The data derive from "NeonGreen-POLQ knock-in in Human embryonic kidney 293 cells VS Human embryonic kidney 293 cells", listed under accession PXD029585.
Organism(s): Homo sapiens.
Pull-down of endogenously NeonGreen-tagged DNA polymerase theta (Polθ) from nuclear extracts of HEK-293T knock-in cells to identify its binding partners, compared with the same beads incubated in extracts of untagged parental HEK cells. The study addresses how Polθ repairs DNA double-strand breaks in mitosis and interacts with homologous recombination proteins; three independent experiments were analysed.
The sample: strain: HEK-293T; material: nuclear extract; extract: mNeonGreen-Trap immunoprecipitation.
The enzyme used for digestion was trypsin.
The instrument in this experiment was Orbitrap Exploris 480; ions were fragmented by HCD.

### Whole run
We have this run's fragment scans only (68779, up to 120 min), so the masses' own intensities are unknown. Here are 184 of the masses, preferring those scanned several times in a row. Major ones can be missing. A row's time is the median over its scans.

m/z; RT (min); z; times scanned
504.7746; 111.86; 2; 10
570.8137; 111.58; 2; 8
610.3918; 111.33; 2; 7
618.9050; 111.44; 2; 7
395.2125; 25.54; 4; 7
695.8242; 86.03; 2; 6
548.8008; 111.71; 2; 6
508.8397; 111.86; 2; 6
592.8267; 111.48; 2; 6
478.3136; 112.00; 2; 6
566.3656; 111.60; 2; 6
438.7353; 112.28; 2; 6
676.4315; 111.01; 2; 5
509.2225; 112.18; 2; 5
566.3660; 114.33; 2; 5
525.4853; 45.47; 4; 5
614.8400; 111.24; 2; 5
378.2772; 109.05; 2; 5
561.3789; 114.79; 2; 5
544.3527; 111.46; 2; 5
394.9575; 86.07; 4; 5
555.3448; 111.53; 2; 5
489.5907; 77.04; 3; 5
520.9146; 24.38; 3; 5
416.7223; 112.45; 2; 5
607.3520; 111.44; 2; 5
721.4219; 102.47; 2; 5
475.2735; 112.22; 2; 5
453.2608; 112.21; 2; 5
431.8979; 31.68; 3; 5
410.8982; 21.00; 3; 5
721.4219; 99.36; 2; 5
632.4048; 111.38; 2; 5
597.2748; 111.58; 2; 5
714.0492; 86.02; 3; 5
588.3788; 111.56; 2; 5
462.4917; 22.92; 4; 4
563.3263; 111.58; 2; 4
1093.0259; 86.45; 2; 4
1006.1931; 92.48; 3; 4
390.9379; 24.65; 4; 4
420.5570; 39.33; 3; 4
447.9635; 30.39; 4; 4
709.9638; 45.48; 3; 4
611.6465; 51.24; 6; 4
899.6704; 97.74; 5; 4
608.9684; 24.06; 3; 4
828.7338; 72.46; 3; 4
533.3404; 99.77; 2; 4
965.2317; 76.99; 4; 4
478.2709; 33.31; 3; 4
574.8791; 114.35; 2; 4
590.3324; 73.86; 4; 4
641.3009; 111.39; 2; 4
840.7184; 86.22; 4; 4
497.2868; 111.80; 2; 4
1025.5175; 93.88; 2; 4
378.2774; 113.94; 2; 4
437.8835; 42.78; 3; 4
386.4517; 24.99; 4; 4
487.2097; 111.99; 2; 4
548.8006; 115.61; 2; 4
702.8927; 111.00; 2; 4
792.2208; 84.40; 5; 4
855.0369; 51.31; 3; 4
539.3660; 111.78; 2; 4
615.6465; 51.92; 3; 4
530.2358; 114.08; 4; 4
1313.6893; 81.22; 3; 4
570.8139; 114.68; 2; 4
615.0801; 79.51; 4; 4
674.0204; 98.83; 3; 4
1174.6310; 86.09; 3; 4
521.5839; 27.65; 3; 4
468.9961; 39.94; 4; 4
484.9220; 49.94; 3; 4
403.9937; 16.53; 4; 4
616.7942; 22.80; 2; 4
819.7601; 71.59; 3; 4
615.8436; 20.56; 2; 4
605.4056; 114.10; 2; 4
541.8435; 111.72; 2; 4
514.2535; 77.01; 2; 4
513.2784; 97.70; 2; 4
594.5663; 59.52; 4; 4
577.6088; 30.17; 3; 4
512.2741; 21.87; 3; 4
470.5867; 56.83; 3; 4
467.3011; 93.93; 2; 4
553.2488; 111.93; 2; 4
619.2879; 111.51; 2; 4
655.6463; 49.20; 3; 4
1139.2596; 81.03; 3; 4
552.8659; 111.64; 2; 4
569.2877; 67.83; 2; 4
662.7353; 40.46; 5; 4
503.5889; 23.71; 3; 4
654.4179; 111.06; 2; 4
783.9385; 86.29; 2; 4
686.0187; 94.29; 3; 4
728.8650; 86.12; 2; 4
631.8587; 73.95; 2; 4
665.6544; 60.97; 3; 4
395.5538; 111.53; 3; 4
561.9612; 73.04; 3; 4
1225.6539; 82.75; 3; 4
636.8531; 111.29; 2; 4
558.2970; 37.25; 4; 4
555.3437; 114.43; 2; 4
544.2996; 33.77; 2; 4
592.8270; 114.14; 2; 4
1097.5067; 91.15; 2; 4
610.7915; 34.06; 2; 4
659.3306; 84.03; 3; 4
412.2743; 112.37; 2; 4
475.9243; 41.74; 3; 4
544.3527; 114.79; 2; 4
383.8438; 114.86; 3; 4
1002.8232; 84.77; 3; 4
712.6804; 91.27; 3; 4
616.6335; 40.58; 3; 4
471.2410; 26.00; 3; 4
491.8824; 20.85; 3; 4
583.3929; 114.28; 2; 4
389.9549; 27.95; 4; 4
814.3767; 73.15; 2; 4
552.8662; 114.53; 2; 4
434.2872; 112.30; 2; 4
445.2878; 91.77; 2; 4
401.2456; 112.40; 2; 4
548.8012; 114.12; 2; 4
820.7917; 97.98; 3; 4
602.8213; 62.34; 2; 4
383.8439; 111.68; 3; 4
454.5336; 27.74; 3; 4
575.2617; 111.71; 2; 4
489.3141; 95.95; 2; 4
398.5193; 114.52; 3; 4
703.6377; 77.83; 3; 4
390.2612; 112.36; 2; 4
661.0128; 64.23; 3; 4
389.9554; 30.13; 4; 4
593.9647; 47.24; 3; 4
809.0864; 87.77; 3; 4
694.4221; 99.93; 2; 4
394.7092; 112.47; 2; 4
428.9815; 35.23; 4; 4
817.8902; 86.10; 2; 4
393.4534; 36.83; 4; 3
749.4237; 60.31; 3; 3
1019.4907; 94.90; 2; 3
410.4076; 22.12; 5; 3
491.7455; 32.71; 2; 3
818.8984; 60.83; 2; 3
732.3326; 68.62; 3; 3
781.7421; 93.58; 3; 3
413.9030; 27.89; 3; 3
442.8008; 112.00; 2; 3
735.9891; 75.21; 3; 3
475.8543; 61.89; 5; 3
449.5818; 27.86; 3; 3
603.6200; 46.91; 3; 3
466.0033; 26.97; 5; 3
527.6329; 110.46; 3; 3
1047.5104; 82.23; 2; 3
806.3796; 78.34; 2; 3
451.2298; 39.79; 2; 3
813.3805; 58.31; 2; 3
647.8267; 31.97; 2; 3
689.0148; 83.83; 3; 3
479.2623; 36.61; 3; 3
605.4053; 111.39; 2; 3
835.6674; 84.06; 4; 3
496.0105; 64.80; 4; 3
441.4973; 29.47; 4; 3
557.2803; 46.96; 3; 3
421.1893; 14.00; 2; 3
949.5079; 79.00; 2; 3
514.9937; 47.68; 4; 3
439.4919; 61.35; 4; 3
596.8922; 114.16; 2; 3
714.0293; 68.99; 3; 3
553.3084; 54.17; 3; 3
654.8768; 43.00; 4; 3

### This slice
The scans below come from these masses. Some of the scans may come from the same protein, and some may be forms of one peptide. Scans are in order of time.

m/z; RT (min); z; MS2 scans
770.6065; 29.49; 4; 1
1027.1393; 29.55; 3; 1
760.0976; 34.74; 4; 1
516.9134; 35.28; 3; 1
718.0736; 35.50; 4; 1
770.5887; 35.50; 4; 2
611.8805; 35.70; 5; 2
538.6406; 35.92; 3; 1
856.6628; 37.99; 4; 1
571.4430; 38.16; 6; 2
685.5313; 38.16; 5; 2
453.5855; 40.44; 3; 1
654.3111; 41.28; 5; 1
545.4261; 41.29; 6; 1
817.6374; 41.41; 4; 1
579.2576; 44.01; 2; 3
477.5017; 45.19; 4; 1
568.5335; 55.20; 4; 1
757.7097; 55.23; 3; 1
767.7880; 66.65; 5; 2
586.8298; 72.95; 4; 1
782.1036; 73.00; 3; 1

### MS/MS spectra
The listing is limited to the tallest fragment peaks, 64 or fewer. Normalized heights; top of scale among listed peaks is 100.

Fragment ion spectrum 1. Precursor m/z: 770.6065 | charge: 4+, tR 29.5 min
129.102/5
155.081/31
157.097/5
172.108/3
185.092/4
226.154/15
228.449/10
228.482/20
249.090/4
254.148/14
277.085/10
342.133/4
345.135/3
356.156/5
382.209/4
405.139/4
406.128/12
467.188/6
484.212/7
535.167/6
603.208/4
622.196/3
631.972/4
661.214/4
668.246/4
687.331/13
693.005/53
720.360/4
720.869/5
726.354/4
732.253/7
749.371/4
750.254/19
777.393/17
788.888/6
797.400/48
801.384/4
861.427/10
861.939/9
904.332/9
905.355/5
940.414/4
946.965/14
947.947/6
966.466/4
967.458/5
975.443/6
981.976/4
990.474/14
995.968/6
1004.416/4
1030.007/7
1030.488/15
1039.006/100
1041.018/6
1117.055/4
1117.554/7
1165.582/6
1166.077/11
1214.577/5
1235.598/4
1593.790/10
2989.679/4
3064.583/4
Peak assignments: {"y(11)": 1214.58, "y(13)²⁺": 720.36, "y(15)": 1593.79, "y(15)²⁺": 797.40, "y(17)²⁺": 861.43, "y(19)²⁺": 946.97, "y(20)²⁺": 990.47, "y(21)²⁺": 1039.01, "y(21)³⁺": 693.01, "y(23)²⁺": 1117.06, "y(24)²⁺": 1165.58, "y(24)³⁺": 777.39, "b(2)": 277.09, "b(3)": 406.13, "b(4)": 535.17, "b(5)": 622.20, "b(7)": 750.25, "b(9)": 904.33, "y(1)-H2O": 129.10, "y(15)-NH3²⁺": 788.89, "y(20)-NH3²⁺": 981.98, "y(21)-H2O²⁺": 1030.01, "y(21)-NH3²⁺": 1030.49, "b(6)-H2O": 661.21, "b(7)-H2O": 732.25, "a(2)": 249.09, "int(PG)": 155.08, "int(GV)": 157.10, "int(PS)": 185.09, "int(PK)": 226.15, "int(PGV)": 254.15, "int(PSGN)": 356.16, "int(PSGNGA)": 484.21, "y(23)²⁺+i": 1117.55, "y(24)²⁺+i": 1166.08}
Match: M(+15.99)EEESGAPGVPSGNGAPGPKGEGERPAQNEK
P(correct): 90%

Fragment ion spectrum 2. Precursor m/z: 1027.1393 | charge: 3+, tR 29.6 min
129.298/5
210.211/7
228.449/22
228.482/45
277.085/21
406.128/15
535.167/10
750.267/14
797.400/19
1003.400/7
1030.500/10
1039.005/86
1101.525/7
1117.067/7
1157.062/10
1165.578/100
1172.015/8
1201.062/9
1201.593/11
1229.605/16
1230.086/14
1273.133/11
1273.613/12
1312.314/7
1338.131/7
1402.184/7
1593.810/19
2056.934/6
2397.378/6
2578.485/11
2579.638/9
The same neutral mass as scan 1, at another charge and at about the same time. The peaks in common include scan 1's b(3), b(4), b(7), y(15), y(15)²⁺, y(21)²⁺, y(23)²⁺ and y(24)²⁺.
Peak assignments: {"y(15)": 1593.81, "y(15)²⁺": 797.40, "y(21)²⁺": 1039.01, "y(23)²⁺": 1117.07, "y(24)²⁺": 1165.58, "y(26)²⁺": 1229.61, "y(27)²⁺": 1273.13, "y(29)²⁺": 1402.18, "b(2)": 277.09, "b(3)": 406.13, "b(4)": 535.17, "b(7)": 750.27, "b(10)": 1003.40, "y(21)-NH3²⁺": 1030.50, "y(24)-NH3²⁺": 1157.06}
Match: M(+15.99)EEESGAPGVPSGNGAPGPKGEGERPAQNEK
P(correct): 90%

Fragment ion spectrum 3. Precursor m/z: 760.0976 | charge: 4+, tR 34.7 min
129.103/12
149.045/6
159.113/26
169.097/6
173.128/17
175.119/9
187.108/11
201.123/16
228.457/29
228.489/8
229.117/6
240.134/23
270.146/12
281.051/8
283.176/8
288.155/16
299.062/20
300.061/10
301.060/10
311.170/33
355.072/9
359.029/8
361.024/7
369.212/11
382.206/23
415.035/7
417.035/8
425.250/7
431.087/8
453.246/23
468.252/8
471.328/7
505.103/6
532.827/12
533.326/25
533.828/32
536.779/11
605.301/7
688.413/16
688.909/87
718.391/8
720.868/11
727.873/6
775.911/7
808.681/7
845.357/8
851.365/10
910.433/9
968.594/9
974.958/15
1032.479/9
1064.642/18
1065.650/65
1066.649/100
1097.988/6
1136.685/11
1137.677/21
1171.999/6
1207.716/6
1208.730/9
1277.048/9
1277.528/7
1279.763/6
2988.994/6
Peak assignments: {"y(1)": 175.12, "y(8)²⁺": 468.25, "y(9)²⁺": 536.78, "y(10)²⁺": 605.30, "y(12)²⁺": 718.39, "y(13)²⁺": 775.91, "y(16)²⁺": 910.43, "y(17)²⁺": 974.96, "y(18)²⁺": 1032.48, "y(22)³⁺": 851.37, "b(2)": 187.11, "b(3)": 288.16, "b(2)-H2O": 169.10, "b(3)-H2O": 270.15, "b(4)-H2O": 369.21, "a(2)": 159.11}
Match: SVTVVEDDEDED(-18.01)GDDLLHHHHVSGSRR
P(correct): 20%
Competing matches: SVTVVEDDEDEDGD(-18.01)DLLHHHHVSGSRR (20%)

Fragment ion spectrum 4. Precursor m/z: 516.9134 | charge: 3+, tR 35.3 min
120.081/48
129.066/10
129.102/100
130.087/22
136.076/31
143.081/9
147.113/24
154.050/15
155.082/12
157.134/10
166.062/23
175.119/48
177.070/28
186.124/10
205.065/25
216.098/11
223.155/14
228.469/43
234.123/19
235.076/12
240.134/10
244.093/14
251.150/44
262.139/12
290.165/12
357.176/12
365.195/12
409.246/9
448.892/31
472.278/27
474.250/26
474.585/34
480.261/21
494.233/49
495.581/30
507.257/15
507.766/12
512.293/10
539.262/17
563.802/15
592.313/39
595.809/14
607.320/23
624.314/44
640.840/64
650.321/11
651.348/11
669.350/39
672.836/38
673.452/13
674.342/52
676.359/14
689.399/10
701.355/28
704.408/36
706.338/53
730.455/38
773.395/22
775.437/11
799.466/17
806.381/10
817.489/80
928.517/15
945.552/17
Peak assignments: {"y(1)": 175.12, "y(8)": 806.38, "y(10)²⁺": 539.26, "y(11)²⁺": 595.81, "y(12)²⁺": 624.31, "y(13)²⁺": 672.84, "y(14)²⁺": 701.36, "b(2)": 205.07, "y(11)-CH4SO²⁺": 563.80, "y(12)-CH4SO²⁺": 592.31, "y(13)-CH4SO²⁺": 640.84, "y(14)-CH4SO²⁺": 669.35, "a(2)": 177.07, "p-CH4SO³⁺": 495.58}
Match: M(+15.99)GPGIDRLGGAGM(+15.99)ER
P(correct): 99%

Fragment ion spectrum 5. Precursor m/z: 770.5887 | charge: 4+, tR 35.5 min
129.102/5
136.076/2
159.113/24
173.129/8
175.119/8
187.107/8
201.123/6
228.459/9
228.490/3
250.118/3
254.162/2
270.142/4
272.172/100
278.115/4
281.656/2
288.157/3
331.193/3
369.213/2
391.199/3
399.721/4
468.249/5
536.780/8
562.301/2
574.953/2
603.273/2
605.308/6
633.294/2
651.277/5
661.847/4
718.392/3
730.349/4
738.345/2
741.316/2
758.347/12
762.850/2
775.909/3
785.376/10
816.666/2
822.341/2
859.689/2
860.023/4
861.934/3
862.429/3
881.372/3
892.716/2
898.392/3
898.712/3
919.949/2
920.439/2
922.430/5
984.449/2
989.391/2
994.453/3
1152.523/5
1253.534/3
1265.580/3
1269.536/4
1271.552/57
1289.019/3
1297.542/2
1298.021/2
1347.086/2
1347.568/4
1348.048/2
Peak assignments: {"y(1)": 175.12, "y(5)": 562.30, "y(5)²⁺": 281.66, "y(6)²⁺": 331.19, "y(7)²⁺": 399.72, "y(8)²⁺": 468.25, "y(9)²⁺": 536.78, "y(10)²⁺": 605.31, "y(11)²⁺": 661.85, "y(12)²⁺": 718.39, "y(13)²⁺": 775.91, "y(15)²⁺": 861.93, "y(15)³⁺": 574.95, "y(21)³⁺": 822.34, "y(22)²⁺": 1297.54, "y(23)²⁺": 1347.09, "y(23)³⁺": 898.39, "b(2)": 187.11, "b(3)": 288.16, "b(7)": 730.35, "y(22)-NH3²⁺": 1289.02, "b(3)-H2O": 270.14, "b(4)-H2O": 369.21, "a(2)": 159.11, "y(15)²⁺+i": 862.43}
Match: SVTVVEDDEDEDGDDLLHHHHVSGSRR plus an aluminium ion in place of three protons (+23.958 Da), site not determined
P(correct): 90%

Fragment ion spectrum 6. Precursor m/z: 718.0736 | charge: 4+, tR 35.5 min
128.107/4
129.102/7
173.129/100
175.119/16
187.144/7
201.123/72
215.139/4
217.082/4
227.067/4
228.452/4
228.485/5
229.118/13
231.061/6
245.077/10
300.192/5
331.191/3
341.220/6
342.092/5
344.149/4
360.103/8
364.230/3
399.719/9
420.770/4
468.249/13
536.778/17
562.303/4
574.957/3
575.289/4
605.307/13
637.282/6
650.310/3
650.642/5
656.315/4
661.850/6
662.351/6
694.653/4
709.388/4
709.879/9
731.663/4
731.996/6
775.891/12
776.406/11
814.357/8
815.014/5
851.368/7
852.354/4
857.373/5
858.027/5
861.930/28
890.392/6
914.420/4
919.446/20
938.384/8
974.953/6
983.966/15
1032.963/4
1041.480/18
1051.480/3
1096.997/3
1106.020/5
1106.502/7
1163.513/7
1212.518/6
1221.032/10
Against scan 5, this peptide measures about 210.06 Da lighter. Shared peaks include that scan's y(6)²⁺, y(7)²⁺, y(8)²⁺, y(9)²⁺, y(10)²⁺, y(11)²⁺, y(15)²⁺ and y(15)³⁺.
Peak assignments: {"y(1)": 175.12, "y(5)": 562.30, "y(6)²⁺": 331.19, "y(7)²⁺": 399.72, "y(8)²⁺": 468.25, "y(9)²⁺": 536.78, "y(10)²⁺": 605.31, "y(11)²⁺": 661.85, "y(15)²⁺": 861.93, "y(15)³⁺": 574.96, "y(16)²⁺": 919.45, "y(17)²⁺": 983.97, "y(17)³⁺": 656.32, "y(18)²⁺": 1041.48, "y(18)³⁺": 694.65, "y(20)²⁺": 1163.51, "y(21)²⁺": 1221.03, "y(21)³⁺": 814.36, "y(22)³⁺": 857.37, "y(23)³⁺": 890.39, "b(2)": 201.12, "b(3)": 300.19, "y(12)-H2O²⁺": 709.39, "y(12)-NH3²⁺": 709.88, "y(17)-H2O²⁺": 974.95, "y(18)-NH3²⁺": 1032.96, "y(19)-H2O²⁺": 1097.00, "y(21)-NH3²⁺": 1212.52, "a(2)": 173.13, "int(ED-CO)": 217.08, "int(ED-H2O)": 227.07, "int(VE)": 229.12, "int(DD)": 231.06, "int(ED)": 245.08, "int(EDD-H2O)": 342.09, "int(EDD)": 360.10, "y(15)³⁺+i": 575.29, "y(11)²⁺+i": 662.35}
Match: TVVEDDEDEDGDDLLHHHHVSGSRR
P(correct): 99%

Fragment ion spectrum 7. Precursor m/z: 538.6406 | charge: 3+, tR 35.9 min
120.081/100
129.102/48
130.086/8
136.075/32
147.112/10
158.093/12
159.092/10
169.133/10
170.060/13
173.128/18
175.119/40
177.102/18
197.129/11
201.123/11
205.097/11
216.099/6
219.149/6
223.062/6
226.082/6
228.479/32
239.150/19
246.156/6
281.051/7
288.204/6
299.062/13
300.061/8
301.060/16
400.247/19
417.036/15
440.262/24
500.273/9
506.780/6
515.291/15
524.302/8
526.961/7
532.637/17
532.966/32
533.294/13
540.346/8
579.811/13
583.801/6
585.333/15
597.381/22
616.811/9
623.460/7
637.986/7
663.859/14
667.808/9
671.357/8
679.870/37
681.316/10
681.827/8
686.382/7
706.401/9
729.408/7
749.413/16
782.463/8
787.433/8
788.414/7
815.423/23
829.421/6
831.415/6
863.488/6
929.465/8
Peak assignments: {"y(1)": 175.12, "y(2)": 288.20, "y(7)²⁺": 400.25, "y(9)²⁺": 515.29, "y(10)²⁺": 579.81, "y(12)²⁺": 679.87, "b(5)": 585.33, "b(6)": 686.38, "b(7)": 815.42, "b(8)": 929.47, "b(12)²⁺": 663.86, "y(1)-NH3": 158.09, "y(5)-NH3": 597.38, "y(7)-NH3": 782.46, "y(9)-NH3²⁺": 506.78, "y(12)-NH3²⁺": 671.36, "y(13)-NH3²⁺": 749.41, "b(2)-NH3": 239.15, "b(2)-NH3²⁺": 120.08, "a(7)": 787.43, "p-H2O³⁺": 532.64, "p-NH3³⁺": 532.97, "int(SL-CO)": 173.13, "int(SL)": 201.12}
Match: VRSLETENAGLRLR
P(correct): 99%

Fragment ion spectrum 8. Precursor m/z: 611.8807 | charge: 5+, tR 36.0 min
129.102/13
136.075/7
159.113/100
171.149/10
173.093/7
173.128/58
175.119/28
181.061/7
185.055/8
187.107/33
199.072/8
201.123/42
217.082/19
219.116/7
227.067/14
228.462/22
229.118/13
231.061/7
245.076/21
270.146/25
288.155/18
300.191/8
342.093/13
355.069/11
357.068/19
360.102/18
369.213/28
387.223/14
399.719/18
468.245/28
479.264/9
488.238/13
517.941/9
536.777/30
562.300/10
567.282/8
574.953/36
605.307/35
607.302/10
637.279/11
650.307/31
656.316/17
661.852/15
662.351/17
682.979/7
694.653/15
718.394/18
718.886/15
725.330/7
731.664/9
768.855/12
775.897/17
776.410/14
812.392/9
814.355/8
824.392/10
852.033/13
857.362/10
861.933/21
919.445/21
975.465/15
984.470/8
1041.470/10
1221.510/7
Against scan 5, the neutral mass is about 23.96 Da lighter. Recurring here: scan 5's y(8)²⁺, y(9)²⁺, y(10)²⁺, y(11)²⁺, y(12)²⁺, y(13)²⁺, y(15)²⁺ and y(15)³⁺. Moved by the same mass, divided by the ion's charge: that scan's y(21)³⁺ to 814.36.
Peak assignments: {"y(1)": 175.12, "y(5)": 562.30, "y(7)²⁺": 399.72, "y(8)²⁺": 468.25, "y(9)²⁺": 536.78, "y(10)²⁺": 605.31, "y(11)²⁺": 661.85, "y(12)²⁺": 718.39, "y(12)³⁺": 479.26, "y(13)²⁺": 775.90, "y(15)²⁺": 861.93, "y(15)³⁺": 574.95, "y(16)²⁺": 919.45, "y(17)³⁺": 656.32, "y(18)²⁺": 1041.47, "y(18)³⁺": 694.65, "y(21)³⁺": 814.36, "y(22)³⁺": 857.36, "b(2)": 187.11, "b(3)": 288.16, "b(4)": 387.22, "y(17)-NH3²⁺": 975.47, "b(3)-H2O": 270.15, "b(4)-H2O": 369.21, "a(2)": 159.11, "int(VT-CO)": 173.13, "int(VT)": 201.12, "int(ED-CO)": 217.08, "int(ED-H2O)": 227.07, "int(VE)": 229.12, "int(DD)": 231.06, "int(ED)": 245.08, "int(VTV)": 300.19, "int(EDD-H2O)": 342.09, "int(EDD)": 360.10, "y(11)²⁺+i": 662.35}
Match: SVTVVEDDEDEDGDDLLHHHHVSGSRR
P(correct): 99%

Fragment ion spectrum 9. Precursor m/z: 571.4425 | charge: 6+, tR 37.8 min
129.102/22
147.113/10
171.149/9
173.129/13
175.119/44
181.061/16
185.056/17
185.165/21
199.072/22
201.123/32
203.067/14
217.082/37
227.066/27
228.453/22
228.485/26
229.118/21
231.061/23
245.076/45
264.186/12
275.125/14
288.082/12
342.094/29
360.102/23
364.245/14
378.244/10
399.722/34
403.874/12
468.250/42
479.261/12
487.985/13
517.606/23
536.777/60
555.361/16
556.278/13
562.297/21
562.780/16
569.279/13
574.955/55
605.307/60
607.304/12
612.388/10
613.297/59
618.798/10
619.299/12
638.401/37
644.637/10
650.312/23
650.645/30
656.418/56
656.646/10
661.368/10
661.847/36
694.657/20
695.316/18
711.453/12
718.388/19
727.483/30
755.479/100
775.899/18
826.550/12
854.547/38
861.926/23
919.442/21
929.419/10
Against scan 8, this peptide measures about 368.24 Da heavier. The peaks in common include that scan's y(11)²⁺, y(12)²⁺, y(12)³⁺, y(13)²⁺, y(15)²⁺, y(15)³⁺, y(16)²⁺ and y(18)³⁺. Moved by the same mass: scan 8's b(2) to 555.36 (b(5) here), b(4) to 755.48 (b(7) here).
Peak assignments: {"y(1)": 175.12, "y(5)": 562.30, "y(6)": 661.37, "y(7)²⁺": 399.72, "y(8)²⁺": 468.25, "y(9)²⁺": 536.78, "y(10)²⁺": 605.31, "y(10)³⁺": 403.87, "y(11)²⁺": 661.85, "y(12)²⁺": 718.39, "y(12)³⁺": 479.26, "y(13)²⁺": 775.90, "y(13)³⁺": 517.61, "y(15)²⁺": 861.93, "y(15)³⁺": 574.96, "y(16)²⁺": 919.44, "y(16)³⁺": 613.30, "y(18)³⁺": 694.66, "b(5)": 555.36, "b(6)": 656.42, "b(7)": 755.48, "b(7)²⁺": 378.24, "b(8)": 854.55, "b(6)-H2O": 638.40, "a(2)": 185.17, "a(7)": 727.48, "a(8)": 826.55, "int(VT-CO)": 173.13, "int(VT)": 201.12, "int(DD-CO)": 203.07, "int(ED-CO)": 217.08, "int(ED-H2O)": 227.07, "int(VE)": 229.12, "int(DD)": 231.06, "int(ED)": 245.08, "int(HH)": 275.13, "int(DGD)": 288.08, "int(EDD-H2O)": 342.09, "int(EDD)": 360.10}
Match: LVRSVTVVEDDEDEDGDDLLHHHHVSGSRR
P(correct): 99%

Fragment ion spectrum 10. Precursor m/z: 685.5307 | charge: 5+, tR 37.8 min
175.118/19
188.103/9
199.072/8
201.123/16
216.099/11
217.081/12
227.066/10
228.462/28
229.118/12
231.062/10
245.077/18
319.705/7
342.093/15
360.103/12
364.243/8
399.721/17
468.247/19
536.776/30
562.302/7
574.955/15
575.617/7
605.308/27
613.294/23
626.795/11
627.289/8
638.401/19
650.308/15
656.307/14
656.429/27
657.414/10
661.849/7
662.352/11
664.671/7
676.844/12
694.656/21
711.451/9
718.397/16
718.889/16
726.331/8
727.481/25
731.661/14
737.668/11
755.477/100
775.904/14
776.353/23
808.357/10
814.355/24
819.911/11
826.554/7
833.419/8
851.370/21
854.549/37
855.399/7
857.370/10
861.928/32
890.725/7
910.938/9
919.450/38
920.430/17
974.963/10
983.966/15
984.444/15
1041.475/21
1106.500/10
Same neutral mass as scan 9, in a different charge state and at about the same time. Recurring here: scan 9's y(11)²⁺, y(12)²⁺, y(13)²⁺, y(15)²⁺, y(15)³⁺, y(16)²⁺, y(16)³⁺ and y(18)³⁺.
Peak assignments: {"y(1)": 175.12, "y(5)": 562.30, "y(5)³⁺": 188.10, "y(7)²⁺": 399.72, "y(8)²⁺": 468.25, "y(9)²⁺": 536.78, "y(10)²⁺": 605.31, "y(11)²⁺": 661.85, "y(12)²⁺": 718.40, "y(13)²⁺": 775.90, "y(14)²⁺": 833.42, "y(15)²⁺": 861.93, "y(15)³⁺": 574.96, "y(16)²⁺": 919.45, "y(16)³⁺": 613.29, "y(17)²⁺": 983.97, "y(17)³⁺": 656.31, "y(18)²⁺": 1041.48, "y(18)³⁺": 694.66, "y(19)³⁺": 737.67, "y(21)³⁺": 814.36, "y(22)³⁺": 857.37, "b(7)": 755.48, "b(8)": 854.55, "y(16)-NH3²⁺": 910.94, "y(17)-H2O²⁺": 974.96, "b(6)-H2O": 638.40, "b(6)-H2O²⁺": 319.71, "a(7)": 727.48, "a(8)": 826.55, "int(VT)": 201.12, "int(ED-CO)": 217.08, "int(ED-H2O)": 227.07, "int(VE)": 229.12, "int(DD)": 231.06, "int(ED)": 245.08, "int(EDD-H2O)": 342.09, "int(EDD)": 360.10, "y(11)²⁺+i": 662.35}
Match: LVRSVTVVEDDEDEDGDDLLHHHHVSGSRR
P(correct): 99%

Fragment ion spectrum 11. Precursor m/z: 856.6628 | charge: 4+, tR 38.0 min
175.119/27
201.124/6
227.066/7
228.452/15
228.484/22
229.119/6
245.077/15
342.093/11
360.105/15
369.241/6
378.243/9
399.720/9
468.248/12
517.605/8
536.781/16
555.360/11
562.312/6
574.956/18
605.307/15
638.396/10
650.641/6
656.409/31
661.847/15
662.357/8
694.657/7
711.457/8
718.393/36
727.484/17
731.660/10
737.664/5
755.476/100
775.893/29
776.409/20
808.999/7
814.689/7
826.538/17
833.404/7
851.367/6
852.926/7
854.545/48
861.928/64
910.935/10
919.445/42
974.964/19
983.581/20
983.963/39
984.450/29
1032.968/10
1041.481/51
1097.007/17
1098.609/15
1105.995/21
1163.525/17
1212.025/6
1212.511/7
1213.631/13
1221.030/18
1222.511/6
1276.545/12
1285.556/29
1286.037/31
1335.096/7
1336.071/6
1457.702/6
The same neutral mass as scan 10, in a different charge state and at about the same time. Recurring here: scan 10's y(14)²⁺, y(15)²⁺, y(15)³⁺, y(16)²⁺, y(17)²⁺, y(18)²⁺, y(18)³⁺ and y(19)³⁺.
Peak assignments: {"y(1)": 175.12, "y(5)": 562.31, "y(7)²⁺": 399.72, "y(8)²⁺": 468.25, "y(9)²⁺": 536.78, "y(10)²⁺": 605.31, "y(11)²⁺": 661.85, "y(12)²⁺": 718.39, "y(13)²⁺": 775.89, "y(13)³⁺": 517.61, "y(14)²⁺": 833.40, "y(15)²⁺": 861.93, "y(15)³⁺": 574.96, "y(16)²⁺": 919.45, "y(17)²⁺": 983.96, "y(18)²⁺": 1041.48, "y(18)³⁺": 694.66, "y(19)²⁺": 1106.00, "y(19)³⁺": 737.66, "y(20)²⁺": 1163.53, "y(21)²⁺": 1221.03, "y(22)²⁺": 1285.56, "y(23)²⁺": 1335.10, "b(5)": 555.36, "b(6)": 656.41, "b(7)": 755.48, "b(7)²⁺": 378.24, "b(8)": 854.55, "b(9)": 983.58, "b(10)": 1098.61, "b(11)": 1213.63, "b(13)": 1457.70, "y(15)-H2O²⁺": 852.93, "y(16)-NH3²⁺": 910.94, "y(17)-H2O²⁺": 974.96, "y(18)-NH3²⁺": 1032.97, "y(19)-H2O²⁺": 1097.01, "y(21)-H2O²⁺": 1212.03, "y(21)-NH3²⁺": 1212.51, "y(22)-H2O²⁺": 1276.55, "b(6)-H2O": 638.40, "b(7)-H2O²⁺": 369.24, "a(7)": 727.48, "int(VT)": 201.12, "int(ED-H2O)": 227.07, "int(VE)": 229.12, "int(ED)": 245.08, "int(EDD-H2O)": 342.09, "int(EDD)": 360.11}
Match: LVRSVTVVEDDEDEDGDDLLHHHHVSGSRR
P(correct): 99%

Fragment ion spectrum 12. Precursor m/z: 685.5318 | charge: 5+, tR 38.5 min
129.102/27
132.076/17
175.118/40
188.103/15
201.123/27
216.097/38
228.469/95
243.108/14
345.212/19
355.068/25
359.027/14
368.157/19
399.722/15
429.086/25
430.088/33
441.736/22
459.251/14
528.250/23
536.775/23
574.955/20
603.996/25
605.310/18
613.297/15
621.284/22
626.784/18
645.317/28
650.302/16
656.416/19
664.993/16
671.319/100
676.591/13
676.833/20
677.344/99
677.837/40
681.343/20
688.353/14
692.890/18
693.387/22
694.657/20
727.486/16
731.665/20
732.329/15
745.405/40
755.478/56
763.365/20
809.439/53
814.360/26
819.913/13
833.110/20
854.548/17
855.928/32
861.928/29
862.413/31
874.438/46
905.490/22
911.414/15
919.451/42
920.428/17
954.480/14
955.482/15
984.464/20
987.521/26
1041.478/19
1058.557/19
Same neutral mass as scan 11, in a different charge state. Recurring here: scan 11's y(7)²⁺, y(9)²⁺, y(10)²⁺, y(15)²⁺, y(15)³⁺, y(16)²⁺, y(18)²⁺ and y(18)³⁺.
Peak assignments: {"y(1)": 175.12, "y(7)²⁺": 399.72, "y(9)²⁺": 536.78, "y(10)²⁺": 605.31, "y(15)²⁺": 861.93, "y(15)³⁺": 574.96, "y(16)²⁺": 919.45, "y(16)³⁺": 613.30, "y(18)²⁺": 1041.48, "y(18)³⁺": 694.66, "y(21)³⁺": 814.36, "b(6)": 656.42, "b(7)": 755.48, "b(8)": 854.55, "y(8)-H2O²⁺": 459.25, "a(7)": 727.49}
Match: LVRSVTVVEDDEDEDGDDLLHHHHVSGSRR
P(correct): 90%
Likely interfering peptide: QGGAALEGSALANGR (2+, m/z 686.35): b(3) 243.11, y(9) 874.44, b(11) 955.48, y(10) 987.52, y(11) 1058.56

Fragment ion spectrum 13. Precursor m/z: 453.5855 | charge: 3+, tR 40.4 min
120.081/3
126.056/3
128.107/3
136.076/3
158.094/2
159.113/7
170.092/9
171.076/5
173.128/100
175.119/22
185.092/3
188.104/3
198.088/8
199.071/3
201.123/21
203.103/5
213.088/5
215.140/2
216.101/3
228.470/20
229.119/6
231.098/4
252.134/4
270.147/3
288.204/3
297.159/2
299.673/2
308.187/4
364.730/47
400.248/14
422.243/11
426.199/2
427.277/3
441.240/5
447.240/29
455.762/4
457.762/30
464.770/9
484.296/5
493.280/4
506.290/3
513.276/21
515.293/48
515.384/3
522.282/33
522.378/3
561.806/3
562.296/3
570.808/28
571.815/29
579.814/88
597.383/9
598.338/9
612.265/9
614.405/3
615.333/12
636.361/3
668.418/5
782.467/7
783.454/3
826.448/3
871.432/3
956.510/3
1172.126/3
Against scan 7, the neutral mass is about 255.17 Da lighter. Shared peaks include that scan's y(1), y(2), y(7)²⁺, y(9)²⁺ and y(10)²⁺.
Peak assignments: {"y(1)": 175.12, "y(2)": 288.20, "y(5)": 614.41, "y(7)²⁺": 400.25, "y(8)²⁺": 464.77, "y(9)²⁺": 515.29, "y(10)²⁺": 579.81, "y(11)²⁺": 636.36, "b(2)": 201.12, "y(1)-NH3": 158.09, "y(3)-NH3": 427.28, "y(5)-NH3": 597.38, "y(6)-NH3": 668.42, "y(7)-NH3": 782.47, "y(8)-H2O²⁺": 455.76, "y(9)-H2O²⁺": 506.29, "y(10)-H2O²⁺": 570.81, "a(2)": 173.13, "int(ET-CO)": 203.10, "int(ET-H2O)": 213.09, "int(ET)": 231.10}
Match: SLETENAGLRLR
P(correct): 99%

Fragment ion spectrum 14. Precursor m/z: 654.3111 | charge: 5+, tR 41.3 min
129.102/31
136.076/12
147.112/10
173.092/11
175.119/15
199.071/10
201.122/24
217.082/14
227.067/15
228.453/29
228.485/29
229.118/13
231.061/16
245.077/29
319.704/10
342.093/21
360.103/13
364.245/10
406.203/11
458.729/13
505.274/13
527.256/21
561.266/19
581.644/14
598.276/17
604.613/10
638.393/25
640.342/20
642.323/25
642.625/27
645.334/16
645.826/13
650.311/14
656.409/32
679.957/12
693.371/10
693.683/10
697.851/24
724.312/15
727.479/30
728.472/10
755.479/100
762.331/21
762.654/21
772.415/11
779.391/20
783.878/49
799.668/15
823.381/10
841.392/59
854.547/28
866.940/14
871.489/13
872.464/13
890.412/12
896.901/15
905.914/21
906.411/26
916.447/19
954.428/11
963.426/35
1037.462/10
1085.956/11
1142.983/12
Against scan 9, this peptide measures about 156.09 Da lighter. Shared peaks include that scan's b(6), b(7), b(8) and y(1). Moved by the same mass, divided by the ion's charge: scan 9's y(5) to 406.20 (y(4) here), y(6) to 505.27 (y(5) here), y(9)²⁺ to 458.73 (y(8)²⁺ here), y(10)²⁺ to 527.26 (y(9)²⁺ here), y(12)²⁺ to 640.34 (y(11)²⁺ here).
Peak assignments: {"y(1)": 175.12, "y(4)": 406.20, "y(5)": 505.27, "y(6)": 642.32, "y(7)": 779.39, "y(8)": 916.45, "y(8)²⁺": 458.73, "y(9)²⁺": 527.26, "y(11)²⁺": 640.34, "y(12)²⁺": 697.85, "y(14)²⁺": 783.88, "y(15)²⁺": 841.39, "y(15)³⁺": 561.27, "y(16)²⁺": 905.91, "y(17)²⁺": 963.43, "y(17)³⁺": 642.63, "y(20)²⁺": 1142.98, "y(20)³⁺": 762.33, "b(6)": 656.41, "b(7)": 755.48, "b(8)": 854.55, "y(16)-H2O²⁺": 896.90, "y(17)-H2O²⁺": 954.43, "b(6)-H2O": 638.39, "b(6)-H2O²⁺": 319.70, "a(7)": 727.48, "int(VT)": 201.12, "int(ED-CO)": 217.08, "int(ED-H2O)": 227.07, "int(VE)": 229.12, "int(DD)": 231.06, "int(ED)": 245.08, "int(EDD-H2O)": 342.09, "int(EDD)": 360.10, "y(16)²⁺+i": 906.41}
Match: LVRSVTVVEDDEDEDGDDLLHHHHVSGSR
P(correct): 99%

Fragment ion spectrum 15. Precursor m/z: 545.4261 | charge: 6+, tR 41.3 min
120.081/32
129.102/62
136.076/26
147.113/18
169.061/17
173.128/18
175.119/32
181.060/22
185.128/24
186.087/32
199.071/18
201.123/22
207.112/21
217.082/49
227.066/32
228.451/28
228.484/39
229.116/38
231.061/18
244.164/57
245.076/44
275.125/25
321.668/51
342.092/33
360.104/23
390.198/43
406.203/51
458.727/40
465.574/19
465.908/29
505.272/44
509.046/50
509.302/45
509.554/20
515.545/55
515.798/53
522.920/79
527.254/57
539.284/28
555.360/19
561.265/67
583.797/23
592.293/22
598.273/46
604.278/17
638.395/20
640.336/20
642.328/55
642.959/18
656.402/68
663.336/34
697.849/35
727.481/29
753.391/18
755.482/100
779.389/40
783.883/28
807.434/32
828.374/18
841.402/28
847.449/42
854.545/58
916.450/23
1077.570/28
The same neutral mass as scan 14, at another charge and at about the same time. The peaks in common include that scan's y(8), y(8)²⁺, y(9)²⁺, y(11)²⁺, y(12)²⁺, y(14)²⁺, y(15)²⁺ and y(15)³⁺.
Peak assignments: {"y(1)": 175.12, "y(4)": 406.20, "y(5)": 505.27, "y(6)": 642.33, "y(6)²⁺": 321.67, "y(7)": 779.39, "y(7)²⁺": 390.20, "y(8)": 916.45, "y(8)²⁺": 458.73, "y(9)²⁺": 527.25, "y(10)²⁺": 583.80, "y(11)²⁺": 640.34, "y(12)²⁺": 697.85, "y(12)³⁺": 465.57, "y(14)²⁺": 783.88, "y(14)³⁺": 522.92, "y(15)²⁺": 841.40, "y(15)³⁺": 561.27, "y(16)³⁺": 604.28, "b(5)": 555.36, "b(6)": 656.40, "b(7)": 755.48, "b(8)": 854.55, "b(6)-H2O": 638.40, "b(12)-NH3²⁺": 663.34, "a(7)": 727.48, "int(VT-CO)": 173.13, "int(VT)": 201.12, "int(ED-CO)": 217.08, "int(ED-H2O)": 227.07, "int(VE)": 229.12, "int(DD)": 231.06, "int(ED)": 245.08, "int(HH)": 275.13, "int(EDD-H2O)": 342.09, "int(EDD)": 360.10, "y(12)³⁺+i": 465.91}
Match: LVRSVTVVEDDEDEDGDDLLHHHHVSGSR
P(correct): 99%

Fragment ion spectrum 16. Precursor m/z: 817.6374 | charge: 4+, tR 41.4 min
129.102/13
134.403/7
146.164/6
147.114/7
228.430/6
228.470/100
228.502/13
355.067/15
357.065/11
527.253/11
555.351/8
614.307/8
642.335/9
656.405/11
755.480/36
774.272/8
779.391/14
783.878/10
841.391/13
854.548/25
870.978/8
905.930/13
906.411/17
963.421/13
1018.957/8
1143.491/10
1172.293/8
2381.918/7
The same neutral mass as scan 14, at another charge and at about the same time. Shared peaks include that scan's b(8), y(6), y(7), y(9)²⁺, y(14)²⁺, y(15)²⁺, y(16)²⁺ and y(17)²⁺.
Peak assignments: {"y(6)": 642.34, "y(7)": 779.39, "y(9)²⁺": 527.25, "y(14)²⁺": 783.88, "y(15)²⁺": 841.39, "y(16)²⁺": 905.93, "y(17)²⁺": 963.42, "b(5)": 555.35, "b(6)": 656.41, "b(7)": 755.48, "b(8)": 854.55, "y(18)-H2O²⁺": 1018.96}
Match: LVRSVTVVEDDEDEDGDDLLHHHHVSGSR
P(correct): 90%

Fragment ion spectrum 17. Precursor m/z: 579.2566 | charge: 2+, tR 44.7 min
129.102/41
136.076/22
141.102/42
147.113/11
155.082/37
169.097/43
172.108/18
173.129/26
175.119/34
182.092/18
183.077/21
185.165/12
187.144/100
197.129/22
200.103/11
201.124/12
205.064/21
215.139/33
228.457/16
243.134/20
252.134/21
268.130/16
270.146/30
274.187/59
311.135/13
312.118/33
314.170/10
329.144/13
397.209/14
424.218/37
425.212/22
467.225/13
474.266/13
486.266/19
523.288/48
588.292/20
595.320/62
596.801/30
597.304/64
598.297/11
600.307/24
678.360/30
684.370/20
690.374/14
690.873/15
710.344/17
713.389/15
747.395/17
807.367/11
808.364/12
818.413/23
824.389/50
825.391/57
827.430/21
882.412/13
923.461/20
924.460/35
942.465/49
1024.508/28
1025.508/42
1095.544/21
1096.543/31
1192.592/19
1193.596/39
Peak assignments: {"y(1)": 175.12, "y(4)": 474.27, "y(6)": 678.36, "y(7)": 825.39, "y(8)": 882.41, "b(2)": 205.06, "y(7)-NH3": 808.36, "y(8)-CH4SO": 818.41}
Match: M(+15.99)GAGM(+15.99)GFGLER
P(correct): 90%
Likely interfering peptide: TLDNLNPDVR (2+, m/z 578.80): b(2) 215.14, y(2) 274.19, y(4) 486.27, y(5) 600.31, y(6) 713.39, y(7) 827.43, y(8) 942.47

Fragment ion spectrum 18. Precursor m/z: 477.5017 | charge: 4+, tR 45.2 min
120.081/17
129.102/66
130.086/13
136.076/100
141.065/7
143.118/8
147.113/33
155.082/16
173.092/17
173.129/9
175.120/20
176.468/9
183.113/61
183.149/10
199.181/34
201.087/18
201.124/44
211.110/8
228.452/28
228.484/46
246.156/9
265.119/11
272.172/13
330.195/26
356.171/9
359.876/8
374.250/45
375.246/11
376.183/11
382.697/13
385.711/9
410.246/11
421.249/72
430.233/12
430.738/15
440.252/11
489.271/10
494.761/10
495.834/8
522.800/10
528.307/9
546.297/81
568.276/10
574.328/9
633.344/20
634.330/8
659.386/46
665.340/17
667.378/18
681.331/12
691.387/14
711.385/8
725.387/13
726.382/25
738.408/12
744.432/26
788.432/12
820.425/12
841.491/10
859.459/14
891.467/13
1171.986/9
Peak assignments: {"y(1)": 147.11, "y(3)": 374.25, "y(4)": 489.27, "y(5)": 546.30, "y(6)": 659.39, "y(6)²⁺": 330.20, "y(7)": 788.43, "y(8)": 859.46, "y(8)²⁺": 430.23, "y(9)²⁺": 494.76, "y(13)²⁺": 711.39, "y(1)-H2O": 129.10, "y(1)-NH3": 130.09, "y(7)-H2O²⁺": 385.71, "b(2)-H2O": 211.11, "b(7)-H2O": 667.38, "b(8)-H2O": 738.41, "a(2)": 201.12, "immonium Y": 136.08}
Match: EVSGIKAAYEAELGDARK
P(correct): 99%

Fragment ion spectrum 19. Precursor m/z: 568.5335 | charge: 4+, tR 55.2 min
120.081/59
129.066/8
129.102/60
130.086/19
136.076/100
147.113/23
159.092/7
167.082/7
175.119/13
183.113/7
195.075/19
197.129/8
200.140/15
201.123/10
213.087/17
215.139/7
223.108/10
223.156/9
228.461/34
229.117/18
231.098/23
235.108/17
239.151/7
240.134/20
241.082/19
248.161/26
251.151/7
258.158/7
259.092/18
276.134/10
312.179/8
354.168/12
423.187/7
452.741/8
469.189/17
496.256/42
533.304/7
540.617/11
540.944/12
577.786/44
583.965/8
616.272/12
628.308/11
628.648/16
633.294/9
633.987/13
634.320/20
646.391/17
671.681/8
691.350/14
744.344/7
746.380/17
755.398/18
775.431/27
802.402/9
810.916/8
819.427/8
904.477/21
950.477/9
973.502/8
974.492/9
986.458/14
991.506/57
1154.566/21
Peak assignments: {"y(1)": 147.11, "y(2)": 248.16, "y(4)": 533.30, "y(5)": 646.39, "y(6)": 775.43, "y(7)": 904.48, "y(7)²⁺": 452.74, "y(8)": 991.51, "y(8)²⁺": 496.26, "y(9)": 1154.57, "y(9)²⁺": 577.79, "y(11)²⁺": 691.35, "y(12)²⁺": 755.40, "y(13)²⁺": 819.43, "y(15)²⁺": 950.48, "y(15)³⁺": 633.99, "y(16)³⁺": 671.68, "b(2)": 259.09, "y(1)-H2O": 129.10, "y(1)-NH3": 130.09, "y(8)-H2O": 973.50, "y(13)-NH3²⁺": 810.92, "b(2)-H2O": 241.08, "b(3)-H2O": 354.17, "b(4)-H2O": 469.19, "b(8)-H2O": 986.46, "a(2)": 231.10, "int(LD-CO)": 201.12, "int(LD)": 229.12, "int(FQ)": 276.13, "immonium F": 120.08, "immonium Y": 136.08, "y(15)³⁺+i": 634.32}
Match: EELDFQKNIYSEELRETK
P(correct): 99%

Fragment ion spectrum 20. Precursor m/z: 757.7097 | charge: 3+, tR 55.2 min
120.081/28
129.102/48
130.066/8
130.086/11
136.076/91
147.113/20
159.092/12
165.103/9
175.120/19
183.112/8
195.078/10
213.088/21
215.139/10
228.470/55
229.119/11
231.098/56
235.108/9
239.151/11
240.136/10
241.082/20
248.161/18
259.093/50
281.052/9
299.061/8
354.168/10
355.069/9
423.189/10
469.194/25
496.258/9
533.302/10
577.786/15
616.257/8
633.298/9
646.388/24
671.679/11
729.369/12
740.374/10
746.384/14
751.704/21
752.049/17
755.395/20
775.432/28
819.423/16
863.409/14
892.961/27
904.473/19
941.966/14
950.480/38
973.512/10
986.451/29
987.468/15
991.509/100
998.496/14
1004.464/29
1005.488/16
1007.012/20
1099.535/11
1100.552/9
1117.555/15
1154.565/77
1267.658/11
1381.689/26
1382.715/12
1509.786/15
Same neutral mass as scan 19, at another charge and at about the same time. The peaks in common include that scan's y(8), y(8)²⁺, y(9), y(9)²⁺, y(12)²⁺, y(13)²⁺, y(15)²⁺ and y(16)³⁺.
Peak assignments: {"y(1)": 147.11, "y(2)": 248.16, "y(4)": 533.30, "y(5)": 646.39, "y(6)": 775.43, "y(7)": 904.47, "y(8)": 991.51, "y(8)²⁺": 496.26, "y(9)": 1154.57, "y(9)²⁺": 577.79, "y(10)": 1267.66, "y(11)": 1381.69, "y(12)": 1509.79, "y(12)²⁺": 755.40, "y(13)²⁺": 819.42, "y(14)²⁺": 892.96, "y(15)²⁺": 950.48, "y(16)²⁺": 1007.01, "y(16)³⁺": 671.68, "b(2)": 259.09, "b(8)": 1004.46, "b(9)": 1117.56, "y(1)-H2O": 129.10, "y(1)-NH3": 130.09, "y(8)-H2O": 973.51, "y(12)-H2O²⁺": 746.38, "y(15)-NH3²⁺": 941.97, "y(16)-NH3²⁺": 998.50, "b(2)-H2O": 241.08, "b(3)-H2O": 354.17, "b(4)-H2O": 469.19, "b(5)-H2O": 616.26, "b(8)-H2O": 986.45, "b(9)-H2O": 1099.54, "a(2)": 231.10, "p-H2O³⁺": 751.70, "int(LD)": 229.12, "immonium F": 120.08, "immonium Y": 136.08}
Match: EELDFQKNIYSEELRETK
P(correct): 99%

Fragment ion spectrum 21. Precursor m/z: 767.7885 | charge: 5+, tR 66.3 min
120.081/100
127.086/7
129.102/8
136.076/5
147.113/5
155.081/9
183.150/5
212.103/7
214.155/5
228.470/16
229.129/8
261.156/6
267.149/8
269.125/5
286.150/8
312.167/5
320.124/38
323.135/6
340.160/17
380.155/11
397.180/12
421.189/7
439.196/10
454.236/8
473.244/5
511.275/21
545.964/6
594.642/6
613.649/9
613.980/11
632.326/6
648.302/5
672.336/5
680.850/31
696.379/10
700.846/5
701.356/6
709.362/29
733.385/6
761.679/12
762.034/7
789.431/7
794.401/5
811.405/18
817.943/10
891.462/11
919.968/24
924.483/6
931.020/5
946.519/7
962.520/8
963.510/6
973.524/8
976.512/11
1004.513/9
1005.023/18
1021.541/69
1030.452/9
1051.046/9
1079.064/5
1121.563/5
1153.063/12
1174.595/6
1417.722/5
Peak assignments: {"y(1)": 147.11, "y(2)": 261.16, "y(6)": 696.38, "y(7)": 811.41, "y(8)": 924.48, "y(9)": 1021.54, "y(9)²⁺": 511.28, "y(12)²⁺": 632.33, "y(13)²⁺": 680.85, "y(13)³⁺": 454.24, "y(14)": 1417.72, "y(14)²⁺": 709.36, "y(14)³⁺": 473.24, "b(3)": 320.12, "b(22)²⁺": 1153.06, "y(1)-H2O": 129.10, "y(9)-NH3": 1004.51, "y(13)-NH3²⁺": 672.34, "y(14)-NH3²⁺": 700.85, "int(GP-CO)": 127.09, "int(GP)": 155.08, "int(GPG)": 212.10, "int(GPGG)": 269.13, "int(ER)": 286.15, "int(PGGQ)": 340.16, "immonium F": 120.08}
Match: GDFFPPERPQQLPHGLGGIGM(+15.99)GLGPGGQPIDANHLNK
P(correct): 90%

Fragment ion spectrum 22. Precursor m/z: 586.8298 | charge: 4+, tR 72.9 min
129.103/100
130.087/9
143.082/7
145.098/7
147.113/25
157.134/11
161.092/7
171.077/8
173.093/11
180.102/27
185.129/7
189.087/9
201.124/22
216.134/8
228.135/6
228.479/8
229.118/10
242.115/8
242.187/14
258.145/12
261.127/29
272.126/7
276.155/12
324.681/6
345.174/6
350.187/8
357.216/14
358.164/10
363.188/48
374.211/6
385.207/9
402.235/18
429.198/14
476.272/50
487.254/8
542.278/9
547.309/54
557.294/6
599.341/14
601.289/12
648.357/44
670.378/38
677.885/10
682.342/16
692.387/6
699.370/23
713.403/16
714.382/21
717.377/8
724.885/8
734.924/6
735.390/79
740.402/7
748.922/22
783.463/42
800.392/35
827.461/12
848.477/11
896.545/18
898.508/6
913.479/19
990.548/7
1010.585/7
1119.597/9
Peak assignments: {"y(1)": 147.11, "y(2)": 276.16, "y(3)": 363.19, "y(4)": 476.27, "y(5)": 547.31, "y(6)": 648.36, "y(6)²⁺": 324.68, "y(7)": 735.39, "y(8)": 848.48, "y(10)": 990.55, "y(11)": 1119.60, "y(14)²⁺": 724.89, "b(2)": 242.19, "b(3)": 357.22, "b(5)": 599.34, "b(6)": 670.38, "b(7)": 783.46, "b(8)": 896.55, "b(9)": 1010.59, "b(12)²⁺": 677.89, "b(13)²⁺": 713.40, "b(14)²⁺": 748.92, "y(1)-H2O": 129.10, "y(1)-NH3": 130.09, "y(2)-H2O": 258.15, "y(3)-H2O": 345.17, "y(3)-H2O²⁺": 173.09, "y(7)-H2O": 717.38, "b(14)-NH3²⁺": 740.40, "int(AA)": 143.08, "int(AL-CO)": 157.13, "int(ST-CO)": 161.09, "int(ST-H2O)": 171.08, "int(AL)": 185.13, "int(ST)": 189.09, "int(LS)": 201.12, "int(SK)": 216.13, "int(LN)": 228.14, "int(DL)": 229.12, "int(EAA)": 272.13, "int(DLE)": 358.16, "int(EAAL)": 385.21, "int(DLEA)": 429.20}
Match: LKDLEALLNSKEAALSTALSEK
P(correct): 99%
Likely interfering peptide: IM(+15.99)LPWDPTGK (2+, m/z 587.30): b(2) 261.13, b(3) 374.21, y(4) 402.24, y(7) 800.39, y(8) 913.48

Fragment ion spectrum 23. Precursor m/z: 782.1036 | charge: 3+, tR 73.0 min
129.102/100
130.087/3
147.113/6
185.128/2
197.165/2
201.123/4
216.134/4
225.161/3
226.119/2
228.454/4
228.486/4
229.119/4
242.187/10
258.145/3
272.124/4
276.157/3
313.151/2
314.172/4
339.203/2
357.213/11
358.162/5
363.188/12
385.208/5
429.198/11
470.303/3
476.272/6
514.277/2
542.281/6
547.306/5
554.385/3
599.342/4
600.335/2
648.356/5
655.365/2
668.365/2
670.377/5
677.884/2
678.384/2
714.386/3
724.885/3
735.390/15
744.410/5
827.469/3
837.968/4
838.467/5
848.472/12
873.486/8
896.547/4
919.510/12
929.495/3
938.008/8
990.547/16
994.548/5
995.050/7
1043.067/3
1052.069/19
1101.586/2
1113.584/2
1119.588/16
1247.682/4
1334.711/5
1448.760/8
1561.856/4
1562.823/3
Same neutral mass as scan 22, in a different charge state and at about the same time. Shared peaks include that scan's y(4), y(5), y(6), y(7), y(8), y(10), y(11) and y(14)²⁺.
Peak assignments: {"y(1)": 147.11, "y(2)": 276.16, "y(3)": 363.19, "y(4)": 476.27, "y(5)": 547.31, "y(6)": 648.36, "y(7)": 735.39, "y(8)": 848.47, "y(9)": 919.51, "y(10)": 990.55, "y(11)": 1119.59, "y(12)": 1247.68, "y(13)": 1334.71, "y(14)": 1448.76, "y(14)²⁺": 724.89, "y(15)": 1561.86, "y(16)²⁺": 837.97, "y(17)²⁺": 873.49, "y(18)²⁺": 938.01, "y(19)²⁺": 994.55, "y(20)²⁺": 1052.07, "y(21)³⁺": 744.41, "b(2)": 242.19, "b(3)": 357.21, "b(5)": 599.34, "b(6)": 670.38, "b(8)": 896.55, "b(12)²⁺": 677.88, "y(1)-H2O": 129.10, "y(1)-NH3": 130.09, "y(2)-H2O": 258.15, "y(11)-H2O": 1101.59, "y(18)-NH3²⁺": 929.50, "y(20)-H2O²⁺": 1043.07, "b(2)-NH3": 225.16, "b(3)-H2O": 339.20, "int(AL)": 185.13, "int(LS)": 201.12, "int(SK)": 216.13, "int(DL)": 229.12, "int(EAA)": 272.12, "int(LEA)": 314.17, "int(DLE)": 358.16, "int(EAAL)": 385.21, "int(DLEA)": 429.20, "b(12)²⁺+i": 678.38, "y(16)²⁺+i": 838.47, "y(19)²⁺+i": 995.05}
Match: LKDLEALLNSKEAALSTALSEK
P(correct): 99%

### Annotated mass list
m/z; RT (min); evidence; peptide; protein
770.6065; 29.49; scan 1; M(+15.99)EEESGAPGVPSGNGAPGPKGEGERPAQNEK; HNRNPM
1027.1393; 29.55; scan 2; M(+15.99)EEESGAPGVPSGNGAPGPKGEGERPAQNEK; HNRNPM
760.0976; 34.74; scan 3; SVTVVEDDEDED(-18.01)GDDLLHHHHVSGSRR (only a guess); a variant or close relative of LMNA, if the peptide is right
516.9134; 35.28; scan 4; M(+15.99)GPGIDRLGGAGM(+15.99)ER; HNRNPM
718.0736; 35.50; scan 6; TVVEDDEDEDGDDLLHHHHVSGSRR; a variant or close relative of LMNA
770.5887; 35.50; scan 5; SVTVVEDDEDEDGDDLLHHHHVSGSRR, carrying an aluminium ion in place of three protons (+23.958 Da) at an undetermined site; a variant or close relative of LMNA
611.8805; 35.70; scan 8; SVTVVEDDEDEDGDDLLHHHHVSGSRR; a variant or close relative of LMNA
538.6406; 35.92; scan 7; VRSLETENAGLRLR; LMNA
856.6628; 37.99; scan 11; LVRSVTVVEDDEDEDGDDLLHHHHVSGSRR; a variant or close relative of LMNA
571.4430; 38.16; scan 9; LVRSVTVVEDDEDEDGDDLLHHHHVSGSRR; a variant or close relative of LMNA
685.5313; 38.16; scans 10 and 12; LVRSVTVVEDDEDEDGDDLLHHHHVSGSRR; a variant or close relative of LMNA
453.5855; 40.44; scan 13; SLETENAGLRLR; LMNA
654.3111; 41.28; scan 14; LVRSVTVVEDDEDEDGDDLLHHHHVSGSR; a variant or close relative of LMNA
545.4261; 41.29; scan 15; LVRSVTVVEDDEDEDGDDLLHHHHVSGSR; a variant or close relative of LMNA
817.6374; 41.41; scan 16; LVRSVTVVEDDEDEDGDDLLHHHHVSGSR; a variant or close relative of LMNA
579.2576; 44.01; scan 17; M(+15.99)GAGM(+15.99)GFGLER; HNRNPM
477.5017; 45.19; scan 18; EVSGIKAAYEAELGDARK; LMNA
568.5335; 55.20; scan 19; EELDFQKNIYSEELRETK; LMNA
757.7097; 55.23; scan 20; EELDFQKNIYSEELRETK; LMNA
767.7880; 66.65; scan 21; GDFFPPERPQQLPHGLGGIGM(+15.99)GLGPGGQPIDANHLNK; HNRNPM
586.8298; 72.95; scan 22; LKDLEALLNSKEAALSTALSEK; LMNA
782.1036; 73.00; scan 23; LKDLEALLNSKEAALSTALSEK; LMNA

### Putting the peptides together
- Scans 1, 2, 4, 17 and 21: 4 peptides of Heterogeneous nuclear ribonucleoprotein M (HNRNPM, P52272). These scans cover residues 18-48, 286-322, 404-418 and 486-496 of its 730 residues.
- Scans 5, 6, 7, 8, 9, 10, 11, 12, 13, 14, 15, 16, 18, 19, 20, 22 and 23: 9 peptides of Prelamin-A/C (LMNA, P02545) or of its close relatives. Scan 3 may belong here too.